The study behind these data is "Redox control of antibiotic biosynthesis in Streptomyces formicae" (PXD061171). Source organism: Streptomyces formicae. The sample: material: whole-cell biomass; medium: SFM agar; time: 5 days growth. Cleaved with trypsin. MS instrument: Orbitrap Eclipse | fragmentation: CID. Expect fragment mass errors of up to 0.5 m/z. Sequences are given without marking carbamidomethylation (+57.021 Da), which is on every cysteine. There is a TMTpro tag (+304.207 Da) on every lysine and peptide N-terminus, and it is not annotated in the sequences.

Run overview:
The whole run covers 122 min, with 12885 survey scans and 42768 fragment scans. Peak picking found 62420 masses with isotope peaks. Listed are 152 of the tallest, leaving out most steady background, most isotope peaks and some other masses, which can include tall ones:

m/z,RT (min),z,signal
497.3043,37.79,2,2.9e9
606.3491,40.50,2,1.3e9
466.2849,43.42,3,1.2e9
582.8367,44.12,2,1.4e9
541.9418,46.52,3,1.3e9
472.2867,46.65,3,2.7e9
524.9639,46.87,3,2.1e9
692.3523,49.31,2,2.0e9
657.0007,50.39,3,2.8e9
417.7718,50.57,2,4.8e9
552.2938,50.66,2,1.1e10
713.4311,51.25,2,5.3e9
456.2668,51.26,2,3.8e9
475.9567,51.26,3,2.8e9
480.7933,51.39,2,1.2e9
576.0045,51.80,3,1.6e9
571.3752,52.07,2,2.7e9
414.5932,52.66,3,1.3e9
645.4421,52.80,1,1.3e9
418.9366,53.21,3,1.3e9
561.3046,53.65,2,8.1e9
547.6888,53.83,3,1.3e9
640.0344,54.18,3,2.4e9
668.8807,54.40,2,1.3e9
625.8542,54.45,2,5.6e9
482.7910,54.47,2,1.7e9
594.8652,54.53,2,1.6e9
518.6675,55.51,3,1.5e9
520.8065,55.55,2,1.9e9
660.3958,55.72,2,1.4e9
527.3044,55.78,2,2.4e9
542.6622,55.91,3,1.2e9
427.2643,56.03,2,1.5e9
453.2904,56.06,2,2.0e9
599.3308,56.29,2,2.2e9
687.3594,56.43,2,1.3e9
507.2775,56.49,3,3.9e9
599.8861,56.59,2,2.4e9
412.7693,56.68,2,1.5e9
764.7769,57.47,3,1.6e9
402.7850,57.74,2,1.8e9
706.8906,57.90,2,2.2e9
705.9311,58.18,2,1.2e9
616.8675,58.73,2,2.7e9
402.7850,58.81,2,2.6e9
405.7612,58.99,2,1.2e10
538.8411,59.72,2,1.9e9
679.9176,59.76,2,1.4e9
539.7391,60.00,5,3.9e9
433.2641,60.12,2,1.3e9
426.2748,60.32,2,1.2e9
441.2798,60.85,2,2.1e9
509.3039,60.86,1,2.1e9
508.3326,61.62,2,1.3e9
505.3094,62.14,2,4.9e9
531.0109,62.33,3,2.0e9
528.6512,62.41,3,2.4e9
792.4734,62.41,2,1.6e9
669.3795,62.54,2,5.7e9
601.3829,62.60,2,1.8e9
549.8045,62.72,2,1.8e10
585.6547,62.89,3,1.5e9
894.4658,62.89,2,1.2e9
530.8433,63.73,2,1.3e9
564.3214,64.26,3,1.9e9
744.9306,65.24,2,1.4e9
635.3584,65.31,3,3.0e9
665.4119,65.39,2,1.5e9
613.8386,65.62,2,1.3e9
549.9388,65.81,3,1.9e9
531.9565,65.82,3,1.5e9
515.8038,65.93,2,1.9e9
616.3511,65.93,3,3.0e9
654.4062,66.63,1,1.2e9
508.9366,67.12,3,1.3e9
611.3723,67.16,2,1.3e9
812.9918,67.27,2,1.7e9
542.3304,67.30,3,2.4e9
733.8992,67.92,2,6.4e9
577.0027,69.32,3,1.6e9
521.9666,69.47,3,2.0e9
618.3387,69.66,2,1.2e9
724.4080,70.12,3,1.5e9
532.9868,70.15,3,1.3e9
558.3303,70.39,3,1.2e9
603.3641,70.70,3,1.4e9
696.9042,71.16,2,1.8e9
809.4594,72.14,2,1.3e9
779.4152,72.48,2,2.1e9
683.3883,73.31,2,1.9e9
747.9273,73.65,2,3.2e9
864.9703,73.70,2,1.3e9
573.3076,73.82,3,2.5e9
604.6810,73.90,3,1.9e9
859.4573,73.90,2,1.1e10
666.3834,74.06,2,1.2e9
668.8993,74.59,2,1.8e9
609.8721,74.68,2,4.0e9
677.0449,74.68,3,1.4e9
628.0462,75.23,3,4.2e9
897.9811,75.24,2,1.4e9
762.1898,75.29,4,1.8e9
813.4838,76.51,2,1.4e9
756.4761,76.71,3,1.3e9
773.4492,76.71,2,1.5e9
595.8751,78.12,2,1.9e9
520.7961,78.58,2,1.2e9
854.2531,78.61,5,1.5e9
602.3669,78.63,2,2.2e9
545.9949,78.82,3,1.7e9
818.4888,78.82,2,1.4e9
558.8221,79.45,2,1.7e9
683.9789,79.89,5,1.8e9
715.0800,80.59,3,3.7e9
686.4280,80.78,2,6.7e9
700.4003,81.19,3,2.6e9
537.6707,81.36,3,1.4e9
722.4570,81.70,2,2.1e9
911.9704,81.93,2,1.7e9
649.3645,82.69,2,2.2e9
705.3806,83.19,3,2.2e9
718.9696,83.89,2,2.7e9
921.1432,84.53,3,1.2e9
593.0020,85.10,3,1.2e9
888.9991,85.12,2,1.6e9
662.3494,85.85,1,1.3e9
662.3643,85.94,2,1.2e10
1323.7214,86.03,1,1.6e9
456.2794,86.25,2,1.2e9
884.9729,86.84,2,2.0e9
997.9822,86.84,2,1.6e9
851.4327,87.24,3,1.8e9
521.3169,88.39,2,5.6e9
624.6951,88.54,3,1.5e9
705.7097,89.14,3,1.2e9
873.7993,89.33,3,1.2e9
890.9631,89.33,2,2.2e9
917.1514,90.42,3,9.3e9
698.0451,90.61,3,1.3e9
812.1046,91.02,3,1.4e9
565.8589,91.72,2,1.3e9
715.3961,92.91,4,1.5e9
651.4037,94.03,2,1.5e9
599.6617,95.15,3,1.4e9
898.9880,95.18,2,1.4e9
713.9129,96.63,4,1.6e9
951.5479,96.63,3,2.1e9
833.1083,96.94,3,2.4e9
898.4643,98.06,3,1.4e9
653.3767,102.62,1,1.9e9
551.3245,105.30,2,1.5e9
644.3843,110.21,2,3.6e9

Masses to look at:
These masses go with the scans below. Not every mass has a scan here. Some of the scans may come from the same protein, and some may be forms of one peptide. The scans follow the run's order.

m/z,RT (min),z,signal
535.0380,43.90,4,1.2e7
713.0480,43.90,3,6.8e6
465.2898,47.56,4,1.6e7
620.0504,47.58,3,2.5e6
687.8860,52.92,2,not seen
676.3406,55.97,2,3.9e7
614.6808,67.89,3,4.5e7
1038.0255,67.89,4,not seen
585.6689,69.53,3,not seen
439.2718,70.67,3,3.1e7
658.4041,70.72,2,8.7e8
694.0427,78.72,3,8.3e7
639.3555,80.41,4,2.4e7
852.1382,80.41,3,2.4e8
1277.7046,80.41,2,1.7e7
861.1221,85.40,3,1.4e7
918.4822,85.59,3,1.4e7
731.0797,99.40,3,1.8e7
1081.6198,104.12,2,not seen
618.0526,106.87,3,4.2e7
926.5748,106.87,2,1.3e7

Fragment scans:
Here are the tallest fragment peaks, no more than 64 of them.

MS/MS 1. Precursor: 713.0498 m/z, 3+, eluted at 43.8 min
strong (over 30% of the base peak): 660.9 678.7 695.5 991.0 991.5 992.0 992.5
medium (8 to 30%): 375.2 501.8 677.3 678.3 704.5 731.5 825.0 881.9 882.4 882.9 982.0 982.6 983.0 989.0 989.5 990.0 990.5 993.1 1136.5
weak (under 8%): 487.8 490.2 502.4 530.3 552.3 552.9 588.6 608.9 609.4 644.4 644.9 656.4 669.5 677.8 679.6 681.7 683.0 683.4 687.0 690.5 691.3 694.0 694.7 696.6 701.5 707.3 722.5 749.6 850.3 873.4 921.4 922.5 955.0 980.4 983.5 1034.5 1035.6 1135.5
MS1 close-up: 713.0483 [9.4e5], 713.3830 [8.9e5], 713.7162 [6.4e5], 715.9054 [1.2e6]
Possible peptides:
1. KAGHTLACAEDAER	probable, 90%
From: Phospholipid/glycerol acyltransferase (KY5_4534, A0A291QD54)
Annotation:
y3 375.2
y4 490.2
b4++ 501.8
b7++ 644.4
y6 690.5
y7 850.3
b11++ 882.4
y8 921.4
b13++ 982.0
y9 1034.5
y10 1135.5

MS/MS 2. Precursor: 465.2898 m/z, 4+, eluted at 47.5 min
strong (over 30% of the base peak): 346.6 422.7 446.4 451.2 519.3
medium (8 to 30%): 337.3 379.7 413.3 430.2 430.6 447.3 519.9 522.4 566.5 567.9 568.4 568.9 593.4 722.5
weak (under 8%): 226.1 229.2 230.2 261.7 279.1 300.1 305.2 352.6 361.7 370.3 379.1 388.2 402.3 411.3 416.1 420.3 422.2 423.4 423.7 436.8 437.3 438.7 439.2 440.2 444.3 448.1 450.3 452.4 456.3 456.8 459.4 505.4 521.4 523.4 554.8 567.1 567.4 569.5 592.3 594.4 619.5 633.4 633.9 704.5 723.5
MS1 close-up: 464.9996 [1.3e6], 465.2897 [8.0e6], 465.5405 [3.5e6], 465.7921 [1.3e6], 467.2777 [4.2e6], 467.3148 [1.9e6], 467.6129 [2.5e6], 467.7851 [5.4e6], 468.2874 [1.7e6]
Possible peptides:
1. KYHVEAAK	secure, 99%
From: Hydrogenase expression protein HypF (KY5_5548, A0A291QGB9)
Annotation:
b4+++ 379.7
y5++ 411.3
b5+++ 422.7
b6+++ 446.4
y1 451.2
y1 iso1 452.4
b3++ 519.3
y2 522.4
y2 iso1 523.4
b4++ 568.9
y3 593.4
y3 iso1 594.4
b5++ 633.4
y4 722.5
y4 iso1 723.5

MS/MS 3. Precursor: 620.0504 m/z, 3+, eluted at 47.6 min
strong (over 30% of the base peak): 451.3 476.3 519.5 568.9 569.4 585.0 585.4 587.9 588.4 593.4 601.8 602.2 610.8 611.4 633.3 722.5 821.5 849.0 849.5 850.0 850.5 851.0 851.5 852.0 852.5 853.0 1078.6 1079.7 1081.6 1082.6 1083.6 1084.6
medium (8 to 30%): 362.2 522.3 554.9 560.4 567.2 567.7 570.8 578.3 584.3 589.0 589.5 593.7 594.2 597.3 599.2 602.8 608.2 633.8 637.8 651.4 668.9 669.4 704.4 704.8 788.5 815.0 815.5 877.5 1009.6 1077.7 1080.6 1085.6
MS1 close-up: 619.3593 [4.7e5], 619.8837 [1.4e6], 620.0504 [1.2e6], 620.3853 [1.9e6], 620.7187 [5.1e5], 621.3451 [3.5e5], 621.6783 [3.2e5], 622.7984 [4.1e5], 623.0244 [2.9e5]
Same neutral mass as scan 2, in a different charge state and at about the same time. Shared peaks include scan 2's b3++, b4++, b5++, y1, y2, y3 and y4.
Possible peptides:
1. KYHVEAAK	secure, 99%
From: Hydrogenase expression protein HypF (KY5_5548, A0A291QGB9)
Annotation:
y4++ 362.2
y1 451.3
b3++ 519.5
y2 522.3
b4++ 568.9
y3 593.4
b5++ 633.3
b6++ 669.4
b7++ 704.8
y4 722.5
y5 821.5
a3 1009.6

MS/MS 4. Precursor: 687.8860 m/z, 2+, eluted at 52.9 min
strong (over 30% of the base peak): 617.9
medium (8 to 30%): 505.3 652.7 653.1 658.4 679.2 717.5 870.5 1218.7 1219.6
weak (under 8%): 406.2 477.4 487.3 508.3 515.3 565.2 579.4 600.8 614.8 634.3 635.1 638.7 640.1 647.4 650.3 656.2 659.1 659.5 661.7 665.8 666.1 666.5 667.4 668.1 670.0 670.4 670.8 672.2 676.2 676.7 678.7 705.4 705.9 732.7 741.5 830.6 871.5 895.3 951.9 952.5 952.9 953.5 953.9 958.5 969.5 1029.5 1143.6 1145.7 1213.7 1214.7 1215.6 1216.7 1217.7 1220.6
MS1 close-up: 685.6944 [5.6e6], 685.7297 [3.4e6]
Possible peptides:
1. TVPDLQANGR	secure, 99%
From: Inosine-5'-monophosphate dehydrogenase (guaB, A0A291QED6)
Annotation:
b1 406.2
b2 505.3
y6 658.4
p-H2O++ 679.2
b4 717.5
y8 870.5
y8 iso1 871.5
b6 958.5
y9 969.5

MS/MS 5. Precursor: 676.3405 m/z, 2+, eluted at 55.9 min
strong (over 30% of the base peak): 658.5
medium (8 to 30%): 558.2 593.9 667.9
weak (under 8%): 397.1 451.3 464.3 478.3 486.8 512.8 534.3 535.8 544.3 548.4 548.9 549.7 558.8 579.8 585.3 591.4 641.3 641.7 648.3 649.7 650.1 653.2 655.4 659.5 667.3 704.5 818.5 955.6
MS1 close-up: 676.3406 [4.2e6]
Possible peptides:
1. ASQLNHCAF	secure, 99%
From: 4-carboxymuconolactone decarboxylase domain/alkylhydroperoxidase AhpD family core domain protein (KY5_4927c, A0A291QET6)
Annotation:
b6++ 478.3
y4 534.3
b7++ 558.2
b3 591.4
b8++ 593.9
p-H2O++ 667.3
b4 704.5
b5 818.5
b6 955.6

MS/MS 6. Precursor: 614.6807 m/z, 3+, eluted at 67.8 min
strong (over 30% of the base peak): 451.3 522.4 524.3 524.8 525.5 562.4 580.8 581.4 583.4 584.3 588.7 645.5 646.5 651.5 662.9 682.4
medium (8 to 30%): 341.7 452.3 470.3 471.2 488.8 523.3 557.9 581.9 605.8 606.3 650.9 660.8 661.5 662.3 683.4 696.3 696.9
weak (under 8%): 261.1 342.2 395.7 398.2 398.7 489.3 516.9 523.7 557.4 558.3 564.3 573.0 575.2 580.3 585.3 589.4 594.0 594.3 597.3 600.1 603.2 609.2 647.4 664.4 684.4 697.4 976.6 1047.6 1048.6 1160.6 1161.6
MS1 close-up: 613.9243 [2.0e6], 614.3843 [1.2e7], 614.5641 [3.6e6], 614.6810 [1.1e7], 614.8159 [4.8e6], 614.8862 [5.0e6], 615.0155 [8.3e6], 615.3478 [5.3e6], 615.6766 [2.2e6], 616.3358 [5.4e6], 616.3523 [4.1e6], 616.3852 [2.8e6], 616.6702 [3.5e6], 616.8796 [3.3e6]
Possible peptides:
1. ATLAEADAICAK	secure, 99%
From: Inosine-5'-monophosphate dehydrogenase (guaB, A0A291QED6)
Annotation:
y3++ 341.7
y4++ 398.2
y1 451.3
y1 iso1 452.3
b7++ 488.8
y2 522.4
y2 iso1 523.3
b8++ 524.3
a3 562.4
b9++ 580.8
b10++ 660.8
b4 661.5
y3-H2O 664.4
y3 682.4
b11++ 696.3
b7 976.6
b8 1047.6
b9 1160.6

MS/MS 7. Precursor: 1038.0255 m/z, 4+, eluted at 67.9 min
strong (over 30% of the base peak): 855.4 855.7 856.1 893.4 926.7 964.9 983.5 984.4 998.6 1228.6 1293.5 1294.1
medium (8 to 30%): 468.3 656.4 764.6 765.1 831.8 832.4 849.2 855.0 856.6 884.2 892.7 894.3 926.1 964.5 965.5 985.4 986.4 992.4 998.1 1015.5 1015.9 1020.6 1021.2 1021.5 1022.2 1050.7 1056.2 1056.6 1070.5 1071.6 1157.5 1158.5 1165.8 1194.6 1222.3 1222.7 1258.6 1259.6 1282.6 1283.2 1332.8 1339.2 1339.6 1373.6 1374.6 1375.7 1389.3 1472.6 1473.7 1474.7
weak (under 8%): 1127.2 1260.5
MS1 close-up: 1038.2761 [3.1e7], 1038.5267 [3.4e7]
Possible peptides:
1. KGTLSLASAGN[Deamidated]SNHDLDSDAIVDTSSPDDSTPVPR	outside chance, 35%
2. KGTLSLASAGNSN[Deamidated]HDLDSDAIVDTSSPDDSTPVPR	outside chance, 30%
3. KGTLSLASAGNSNHDLDSDAIVDTSSPDDSTPVPR selected as M+1	outside chance, 15%
From: Secreted subtilisin-like protease (KY5_1731, A0A291Q4X0), if the peptide is right
Annotation (first sequence):
y4 468.3
y6 656.4
b17+++ 764.6
b12++ 849.2
b20+++ 855.7
b21+++ 893.4
b23+++ 964.9
y9 983.5
y9 iso1 984.4
b24+++ 998.6
y10 1070.5
b28+++ 1127.2
y11 1157.5
y12 1258.6
b20++ 1282.6
b33+++ 1293.5
b21++ 1339.2
y13 1373.6
y13 iso1 1374.6
y14 1472.6

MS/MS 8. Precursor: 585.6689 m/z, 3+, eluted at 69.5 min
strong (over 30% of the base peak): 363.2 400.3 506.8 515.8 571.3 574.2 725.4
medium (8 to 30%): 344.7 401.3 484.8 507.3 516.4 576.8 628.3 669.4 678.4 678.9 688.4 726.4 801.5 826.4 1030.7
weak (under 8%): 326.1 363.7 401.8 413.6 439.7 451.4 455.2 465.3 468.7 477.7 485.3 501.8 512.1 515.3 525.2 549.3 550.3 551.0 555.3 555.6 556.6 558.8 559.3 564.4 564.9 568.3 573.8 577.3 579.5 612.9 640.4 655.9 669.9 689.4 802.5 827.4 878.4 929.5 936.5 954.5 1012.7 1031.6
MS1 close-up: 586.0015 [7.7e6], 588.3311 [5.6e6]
Possible peptides:
1. LAAGALQTPPMPQR	secure, 99%
From: Tellurium resistance protein (KY5_6287, A0A291QIN6)
Annotation:
y6++ 363.2
y3 400.3
b7++ 465.3
y8++ 477.7
b8-H2O++ 506.8
b8++ 515.8
b9++ 564.4
b10++ 612.9
y5 628.3
y13++ or b11-H2O++ 669.4
b11++ 678.4
b5 688.4
b5 iso1 689.4
y6 725.4
y6 iso1 726.4
b6 801.5
b6 iso1 802.5
y7 826.4
y7 iso1 827.4
b7 929.5
y8-H2O 936.5
y8 954.5
b8-H2O 1012.7
b8 1030.7
b8 iso1 1031.6

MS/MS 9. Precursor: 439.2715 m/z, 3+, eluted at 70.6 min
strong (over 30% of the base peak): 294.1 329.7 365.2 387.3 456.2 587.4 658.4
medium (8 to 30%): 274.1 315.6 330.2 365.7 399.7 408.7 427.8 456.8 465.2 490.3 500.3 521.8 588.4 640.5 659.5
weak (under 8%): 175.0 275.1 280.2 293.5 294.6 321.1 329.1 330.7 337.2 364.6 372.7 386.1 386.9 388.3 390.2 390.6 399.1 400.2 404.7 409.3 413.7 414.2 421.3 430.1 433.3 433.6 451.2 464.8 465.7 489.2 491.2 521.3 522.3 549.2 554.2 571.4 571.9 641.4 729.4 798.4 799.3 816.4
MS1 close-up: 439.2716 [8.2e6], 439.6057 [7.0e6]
Possible peptides:
1. ANPAASLLVR	secure, 99%
From: Tellurium resistance protein (KY5_6287, A0A291QIN6)
Annotation:
y1 175.0
y2 274.1
y5++ 294.1
y6++ 329.7
y7++ or b5++ 365.2
y3 387.3
y3 iso1 388.3
b6-H2O++ 399.7
y8-H2O++ 404.7
b6++ 408.7
y8++ 413.7
b7-H2O++ 456.2
b7++ 465.2
b2 490.3
b2 iso1 491.2
y4 500.3
b8++ 521.8
b9++ 571.4
y5 587.4
y5 iso1 588.4
y6 or b4 658.4
b6-H2O 798.4
b6-H2O iso1 799.3

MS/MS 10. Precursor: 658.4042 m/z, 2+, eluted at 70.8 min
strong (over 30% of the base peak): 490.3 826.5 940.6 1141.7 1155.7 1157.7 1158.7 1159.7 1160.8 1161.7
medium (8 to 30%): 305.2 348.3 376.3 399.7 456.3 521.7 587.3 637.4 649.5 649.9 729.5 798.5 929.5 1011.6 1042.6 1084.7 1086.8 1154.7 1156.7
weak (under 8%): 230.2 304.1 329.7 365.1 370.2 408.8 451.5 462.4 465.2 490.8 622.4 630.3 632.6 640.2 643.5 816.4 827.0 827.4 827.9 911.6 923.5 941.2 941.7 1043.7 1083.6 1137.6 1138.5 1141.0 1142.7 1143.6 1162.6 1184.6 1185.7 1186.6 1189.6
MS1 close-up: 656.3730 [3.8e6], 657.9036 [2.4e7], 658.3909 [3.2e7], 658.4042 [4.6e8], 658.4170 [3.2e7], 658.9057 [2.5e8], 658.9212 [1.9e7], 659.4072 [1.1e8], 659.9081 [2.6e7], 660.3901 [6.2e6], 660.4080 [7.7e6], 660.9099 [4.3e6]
Possible peptides:
1. ANPAASLLVR	secure, 99%
From: Tellurium resistance protein (KY5_6287, A0A291QIN6)
Annotation:
y6++ 329.7
a1 348.3
y3-NH3 370.2
b1 376.3
a2 462.4
b2 490.3
b3 or y5 587.3
a4 630.3
p-H2O++ 649.5
y7 or b5 729.5
b6-H2O 798.5
b6 816.4
y8 826.5
b7-H2O 911.6
y9-NH3 923.5
b7 929.5
y9 940.6
b8 1042.6
b8 iso1 1043.7
b9 1141.7
b9 iso1 1142.7

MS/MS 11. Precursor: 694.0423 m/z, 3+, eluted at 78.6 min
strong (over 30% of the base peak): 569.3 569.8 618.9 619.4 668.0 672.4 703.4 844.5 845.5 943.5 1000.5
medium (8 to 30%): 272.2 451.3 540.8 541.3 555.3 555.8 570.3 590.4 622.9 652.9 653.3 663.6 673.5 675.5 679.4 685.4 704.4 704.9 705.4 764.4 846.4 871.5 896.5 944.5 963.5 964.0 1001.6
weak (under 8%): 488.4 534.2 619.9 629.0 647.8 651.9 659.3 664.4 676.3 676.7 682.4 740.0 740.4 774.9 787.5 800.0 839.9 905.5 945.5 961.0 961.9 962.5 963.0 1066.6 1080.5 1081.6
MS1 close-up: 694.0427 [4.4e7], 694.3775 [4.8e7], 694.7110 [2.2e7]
Possible peptides:
1. VEGLPAEHVGDWTLPR	secure, 99%
From: Serine phosphatase RsbU, regulator of sigma subunit (KY5_5192, A0A291QEI0)
Annotation:
y2 272.2
y9++ 540.8
b8++ 569.3
b3 590.4
b9++ 618.9
y5 672.4
y5 iso1 673.5
b4-H2O 685.4
b4 703.4
b4 iso1 704.4
b11++ 704.9
y6 787.5
y7 844.5
b6 871.5
y8 943.5
y8 iso1 944.5
b7 1000.5
b7 iso1 1001.6
y9 1080.5

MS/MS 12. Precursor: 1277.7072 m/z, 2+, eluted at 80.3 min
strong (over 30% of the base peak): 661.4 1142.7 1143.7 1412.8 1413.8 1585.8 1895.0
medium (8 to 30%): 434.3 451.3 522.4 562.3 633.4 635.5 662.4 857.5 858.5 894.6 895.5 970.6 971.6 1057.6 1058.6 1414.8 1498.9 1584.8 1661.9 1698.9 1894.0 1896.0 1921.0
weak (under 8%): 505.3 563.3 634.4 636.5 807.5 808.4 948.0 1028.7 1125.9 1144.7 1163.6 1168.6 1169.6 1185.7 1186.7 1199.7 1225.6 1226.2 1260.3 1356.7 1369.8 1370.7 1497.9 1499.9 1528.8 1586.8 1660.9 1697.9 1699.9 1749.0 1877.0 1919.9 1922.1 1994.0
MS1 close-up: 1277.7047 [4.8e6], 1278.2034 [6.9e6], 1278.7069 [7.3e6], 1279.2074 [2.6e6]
Possible peptides:
1. EAGVPVIGDGGLQYSGDIAK	secure, 99%
From: Inosine-5'-monophosphate dehydrogenase (guaB, A0A291QED6)
Annotation:
b1 434.3
y1 451.3
y2 522.4
b3 562.3
b3 iso1 563.3
a4 633.4
y3 635.5
y3 iso1 636.5
b4 661.4
b4 iso1 662.4
y5 807.5
y5 iso1 808.4
b6 857.5
b6 iso1 858.5
y6 894.6
b7 970.6
b7 iso1 971.6
y7 1057.6
y7 iso1 1058.6
b9 1142.7
y8-NH3 1168.6
y8-NH3 iso1 1169.6
y8 1185.7
b10 1199.7
b12 1369.8
y11 1412.8
b13 1497.9
y13 1584.8
b14 1660.9
y14 1697.9
y16-NH3 1877.0
y16 1894.0
b17 1919.9

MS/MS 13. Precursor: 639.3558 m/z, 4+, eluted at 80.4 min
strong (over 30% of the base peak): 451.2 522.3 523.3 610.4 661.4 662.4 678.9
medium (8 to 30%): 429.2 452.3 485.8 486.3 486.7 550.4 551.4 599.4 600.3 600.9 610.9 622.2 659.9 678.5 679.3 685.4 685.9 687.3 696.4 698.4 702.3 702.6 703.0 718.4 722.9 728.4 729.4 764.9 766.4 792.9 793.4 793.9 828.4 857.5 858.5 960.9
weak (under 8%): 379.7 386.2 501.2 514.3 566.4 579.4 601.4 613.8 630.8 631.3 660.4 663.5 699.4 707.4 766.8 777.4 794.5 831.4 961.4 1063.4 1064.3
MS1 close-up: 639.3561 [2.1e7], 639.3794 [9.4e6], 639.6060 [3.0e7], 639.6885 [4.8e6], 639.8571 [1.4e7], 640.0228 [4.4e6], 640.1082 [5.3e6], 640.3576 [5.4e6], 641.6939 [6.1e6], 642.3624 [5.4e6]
The same neutral mass as scan 12, at another charge and at about the same time. Shared peaks include that scan's b4, b6, y1 and y2.
Possible peptides:
1. EAGVPVIGDGGLQYSGDIAK	probable, 90%
From: Inosine-5'-monophosphate dehydrogenase (guaB, A0A291QED6)
Annotation:
y1 451.2
y1 iso1 452.3
y2 522.3
y2 iso1 523.3
b4 661.4
b4 iso1 662.4
y10++ 678.9
b12++ 685.4
y12++ 764.9
y13++ 793.4
b6 857.5
b6 iso1 858.5

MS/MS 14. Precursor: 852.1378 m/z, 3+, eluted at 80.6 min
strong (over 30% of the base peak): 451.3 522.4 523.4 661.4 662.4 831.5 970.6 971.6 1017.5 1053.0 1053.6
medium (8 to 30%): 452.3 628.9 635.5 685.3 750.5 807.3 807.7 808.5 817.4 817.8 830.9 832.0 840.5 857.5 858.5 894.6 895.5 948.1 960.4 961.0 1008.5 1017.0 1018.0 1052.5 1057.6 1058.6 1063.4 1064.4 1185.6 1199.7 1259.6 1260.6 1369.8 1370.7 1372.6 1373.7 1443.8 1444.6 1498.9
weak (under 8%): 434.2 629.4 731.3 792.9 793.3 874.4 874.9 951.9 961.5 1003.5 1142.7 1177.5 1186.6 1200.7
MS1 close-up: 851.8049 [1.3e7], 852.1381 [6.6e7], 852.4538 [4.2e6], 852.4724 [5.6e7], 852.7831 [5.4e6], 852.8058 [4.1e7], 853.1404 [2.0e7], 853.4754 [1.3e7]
Same neutral mass as scan 13, in a different charge state and at about the same time. The peaks in common include that scan's b4, b6, b12++, y1, y2 and y13++.
Possible peptides:
1. EAGVPVIGDGGLQYSGDIAK	secure, 99%
From: Inosine-5'-monophosphate dehydrogenase (guaB, A0A291QED6)
Annotation:
b1 434.2
y1 451.3
y1 iso1 452.3
y2 522.4
y2 iso1 523.4
b11++ 628.9
y3 635.5
b4 661.4
b4 iso1 662.4
b12++ 685.3
y4 750.5
y13++ 792.9
b14++ 830.9
y14-H2O++ or b6-NH3 840.5
b6 857.5
b6 iso1 858.5
b15++ 874.4
y6 894.6
y6 iso1 895.5
b17++ 961.0
b7 970.6
b18++ 1017.5
b19++ 1053.0
y7 1057.6
y7 iso1 1058.6
b9 1142.7
y8 1185.6
y8 iso1 1186.6
b10 1199.7
b10 iso1 1200.7
b12 1369.8

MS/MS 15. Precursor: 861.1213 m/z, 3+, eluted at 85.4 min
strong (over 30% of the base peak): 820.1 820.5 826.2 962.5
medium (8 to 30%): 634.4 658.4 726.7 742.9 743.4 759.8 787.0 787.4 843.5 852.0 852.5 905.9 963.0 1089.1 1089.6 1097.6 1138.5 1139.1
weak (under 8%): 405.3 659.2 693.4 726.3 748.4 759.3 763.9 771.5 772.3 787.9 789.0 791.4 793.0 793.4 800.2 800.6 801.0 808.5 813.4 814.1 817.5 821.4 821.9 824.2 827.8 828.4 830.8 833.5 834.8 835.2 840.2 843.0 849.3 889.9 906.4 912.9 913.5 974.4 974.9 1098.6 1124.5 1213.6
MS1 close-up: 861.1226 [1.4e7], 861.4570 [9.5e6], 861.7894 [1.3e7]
Possible peptides:
1. TIDPHECLDVPTQLPGVVTVS	probable, 90%
From: Secreted subtilisin-like protease (KY5_1731, A0A291Q4X0)
Annotation:
y4 405.3
b3 634.4
y7 658.4
y7 iso1 659.2
b10++ 742.9
y8 771.5
b11++ 791.4
b13++ 905.9
b14++ 962.5
y11 1097.6
y11 iso1 1098.6
b18++ 1138.5

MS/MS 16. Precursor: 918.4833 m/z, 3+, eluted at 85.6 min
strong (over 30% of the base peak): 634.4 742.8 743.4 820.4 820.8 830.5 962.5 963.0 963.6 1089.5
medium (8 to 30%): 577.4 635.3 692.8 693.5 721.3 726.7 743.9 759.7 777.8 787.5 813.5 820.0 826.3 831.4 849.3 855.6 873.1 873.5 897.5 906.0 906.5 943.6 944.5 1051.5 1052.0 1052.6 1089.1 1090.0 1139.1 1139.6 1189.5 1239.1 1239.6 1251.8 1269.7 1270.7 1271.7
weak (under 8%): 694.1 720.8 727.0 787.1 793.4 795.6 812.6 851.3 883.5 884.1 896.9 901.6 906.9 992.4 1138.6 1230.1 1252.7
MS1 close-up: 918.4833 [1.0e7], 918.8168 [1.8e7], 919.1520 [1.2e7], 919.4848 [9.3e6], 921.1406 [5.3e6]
Compared with scan 15, this peptide measures about 172.09 Da heavier. Recurring here: that scan's b3, b10++, b13++ and b14++. Shifted by that mass: scan 15's y4 to 577.4 (y6 here), y7 to 830.5 (y9 here), y8 to 943.6 (y10 here), y11 to 1269.7 (y13 here).
Possible peptides:
1. TIDPHECLDVPTQLPGVVTVSAT	probable, 90%
From: Secreted subtilisin-like protease (KY5_1731, A0A291Q4X0)
Annotation:
y6 577.4
b3 634.4
b3 iso1 635.3
b9++ 693.5
b10++ 743.4
y9 830.5
y9 iso1 831.4
b13++ 906.0
y10 943.6
b14++ 963.0
b17++ 1089.5
b18++ 1139.1
b7-H2O 1139.6
b19++ 1189.5
b20++ 1239.1
y13 1269.7
b8 1270.7
b8 iso1 1271.7

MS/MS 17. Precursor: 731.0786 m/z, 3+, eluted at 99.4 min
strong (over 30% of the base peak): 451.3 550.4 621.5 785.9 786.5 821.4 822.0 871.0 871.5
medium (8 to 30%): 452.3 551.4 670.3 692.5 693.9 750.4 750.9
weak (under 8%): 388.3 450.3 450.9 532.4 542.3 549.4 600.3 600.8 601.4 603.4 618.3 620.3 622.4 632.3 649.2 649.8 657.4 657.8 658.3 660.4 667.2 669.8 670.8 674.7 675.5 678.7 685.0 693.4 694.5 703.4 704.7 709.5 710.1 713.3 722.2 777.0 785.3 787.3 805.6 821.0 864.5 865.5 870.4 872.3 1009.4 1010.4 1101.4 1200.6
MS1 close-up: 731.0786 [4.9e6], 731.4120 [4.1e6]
Possible peptides:
1. N[Deamidated]GFYGSGLVDALAAVK	favoured, 70%
From: Secreted subtilisin-like protease (KY5_1731, A0A291Q4X0), if the peptide is right
Annotation:
y1 451.3
y1 iso1 452.3
y2-H2O 532.4
y2 550.4
b9++ 600.8
y3-H2O 603.4
y3 621.5
y3 iso1 622.4
y4 692.5
y4 iso1 693.4
b11++ or y12-H2O++ 693.9
b12++ 750.4
b13-H2O++ 777.0
b13++ 785.9
y5 805.6
b14++ 821.4
b15++ 871.0
b9 1200.6

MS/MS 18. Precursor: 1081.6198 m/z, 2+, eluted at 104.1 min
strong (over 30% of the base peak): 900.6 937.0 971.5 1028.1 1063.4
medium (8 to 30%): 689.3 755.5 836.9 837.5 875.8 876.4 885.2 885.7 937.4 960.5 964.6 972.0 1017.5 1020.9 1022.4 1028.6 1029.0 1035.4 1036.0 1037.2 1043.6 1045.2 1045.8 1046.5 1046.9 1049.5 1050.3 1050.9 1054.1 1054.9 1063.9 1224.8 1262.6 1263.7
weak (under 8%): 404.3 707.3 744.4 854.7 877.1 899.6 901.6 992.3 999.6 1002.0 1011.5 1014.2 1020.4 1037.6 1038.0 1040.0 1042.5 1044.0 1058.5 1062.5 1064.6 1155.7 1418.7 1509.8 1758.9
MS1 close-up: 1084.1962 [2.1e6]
Possible peptides:
1. VVAGIGVPQVTAIYEASLA	favoured, 80%
From: Inosine-5'-monophosphate dehydrogenase (guaB, A0A291QED6), if the peptide is right
Annotation:
b1 404.3
b5 744.4
y8 837.5
b7 900.6
b7 iso1 901.6
y10 1037.6
b10 1224.8
y12 1262.6
y12 iso1 1263.7
y14 1418.7
b13 1509.8
y18 1758.9

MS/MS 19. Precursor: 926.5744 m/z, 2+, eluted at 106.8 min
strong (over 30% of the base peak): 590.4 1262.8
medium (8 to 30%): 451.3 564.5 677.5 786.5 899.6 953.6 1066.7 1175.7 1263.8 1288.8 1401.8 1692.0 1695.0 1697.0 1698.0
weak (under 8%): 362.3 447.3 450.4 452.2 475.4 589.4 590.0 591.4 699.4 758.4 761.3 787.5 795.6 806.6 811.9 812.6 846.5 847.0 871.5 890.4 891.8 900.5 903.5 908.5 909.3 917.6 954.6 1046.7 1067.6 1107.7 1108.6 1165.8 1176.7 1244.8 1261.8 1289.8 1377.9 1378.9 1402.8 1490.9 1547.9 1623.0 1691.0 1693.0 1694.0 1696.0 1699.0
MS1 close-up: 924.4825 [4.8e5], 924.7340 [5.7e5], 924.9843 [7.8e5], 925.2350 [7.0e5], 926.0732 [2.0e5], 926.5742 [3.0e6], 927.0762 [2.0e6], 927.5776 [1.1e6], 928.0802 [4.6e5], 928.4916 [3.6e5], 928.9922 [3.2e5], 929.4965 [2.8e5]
Possible peptides:
1. GLDPVIFELIK	secure, 99%
From: 4-carboxymuconolactone decarboxylase domain/alkylhydroperoxidase AhpD family core domain protein (KY5_4927c, A0A291QET6)
Annotation:
b1 362.3
a2 447.3
y1 451.3
y1 iso1 452.2
b2 475.4
y2 564.5
b3 590.4
b3 iso1 591.4
y3 677.5
a5 758.4
b5 786.5
b5 iso1 787.5
y4 806.6
b6 899.6
b6 iso1 900.5
p-H2O++ 917.6
y5 953.6
y5 iso1 954.6
b7 1046.7
y6 1066.7
y6 iso1 1067.6
b8 1175.7
b8 iso1 1176.7
y8-H2O 1244.8
y8 1262.8
y8 iso1 1263.8
b9 1288.8
b9 iso1 1289.8
y9 1377.9
y9 iso1 1378.9
b10 1401.8
b10 iso1 1402.8

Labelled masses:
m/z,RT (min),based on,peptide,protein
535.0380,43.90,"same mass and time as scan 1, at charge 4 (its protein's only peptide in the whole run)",KAGHTLACAEDAER,Phospholipid/glycerol acyltransferase (A0A291QD54) (rests on one peptide)
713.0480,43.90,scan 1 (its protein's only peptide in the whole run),KAGHTLACAEDAER,Phospholipid/glycerol acyltransferase (A0A291QD54) (rests on one peptide)
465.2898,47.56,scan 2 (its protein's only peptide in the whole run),KYHVEAAK,Hydrogenase expression protein HypF (A0A291QGB9) (rests on one peptide)
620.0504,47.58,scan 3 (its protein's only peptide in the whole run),KYHVEAAK,Hydrogenase expression protein HypF (A0A291QGB9) (rests on one peptide)
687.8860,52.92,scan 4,TVPDLQANGR,guaB
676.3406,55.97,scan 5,ASQLNHCAF,4-carboxymuconolactone decarboxylase domain/alkylhydroperoxidase AhpD family core domain protein (A0A291QET6)
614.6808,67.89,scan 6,ATLAEADAICAK,guaB
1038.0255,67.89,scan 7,KGTLSLASAGN[Deamidated]SNHDLDSDAIVDTSSPDDSTPVPR (only a guess),"Secreted subtilisin-like protease (A0A291Q4X0), if the peptide is right"
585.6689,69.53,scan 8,LAAGALQTPPMPQR,Tellurium resistance protein (A0A291QIN6)
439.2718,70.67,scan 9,ANPAASLLVR,Tellurium resistance protein (A0A291QIN6)
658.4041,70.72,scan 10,ANPAASLLVR,Tellurium resistance protein (A0A291QIN6)
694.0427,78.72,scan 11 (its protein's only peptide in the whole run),VEGLPAEHVGDWTLPR,"Serine phosphatase RsbU, regulator of sigma subunit (A0A291QEI0) (rests on one peptide)"
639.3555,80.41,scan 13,EAGVPVIGDGGLQYSGDIAK,guaB
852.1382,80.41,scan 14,EAGVPVIGDGGLQYSGDIAK,guaB
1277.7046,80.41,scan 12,EAGVPVIGDGGLQYSGDIAK,guaB
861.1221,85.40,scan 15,TIDPHECLDVPTQLPGVVTVS,Secreted subtilisin-like protease (A0A291Q4X0)
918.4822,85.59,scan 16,TIDPHECLDVPTQLPGVVTVSAT,Secreted subtilisin-like protease (A0A291Q4X0)
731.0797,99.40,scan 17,N[Deamidated]GFYGSGLVDALAAVK (uncertain),"Secreted subtilisin-like protease (A0A291Q4X0), if the peptide is right"
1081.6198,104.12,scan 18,VVAGIGVPQVTAIYEASLA (uncertain),"guaB, if the peptide is right"
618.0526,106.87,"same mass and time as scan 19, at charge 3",GLDPVIFELIK,4-carboxymuconolactone decarboxylase domain/alkylhydroperoxidase AhpD family core domain protein (A0A291QET6)
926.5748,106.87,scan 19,GLDPVIFELIK,4-carboxymuconolactone decarboxylase domain/alkylhydroperoxidase AhpD family core domain protein (A0A291QET6)

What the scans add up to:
- Scans 4, 6, 12, 13 and 14: 3 peptides of Inosine-5'-monophosphate dehydrogenase (guaB, A0A291QED6). These scans cover residues 112-123, 337-356 and 463-472 of its 502 residues. Scan 18 may belong here too.
- Scans 5 and 19: 2 peptides of 4-carboxymuconolactone decarboxylase domain/alkylhydroperoxidase AhpD family core domain protein (KY5_4927c, A0A291QET6). These scans cover residues 49-59 and 62-70 of its 174 residues.
- Scans 8, 9 and 10: 2 peptides of Tellurium resistance protein (KY5_6287, A0A291QIN6). These scans cover residues 59-68 and 108-121 of its 234 residues.
- Scans 15 and 16: 2 peptides of Secreted subtilisin-like protease (KY5_1731, A0A291Q4X0). These scans cover residues 357-379 of its 513 residues. Scans 7 and 17 may belong here too.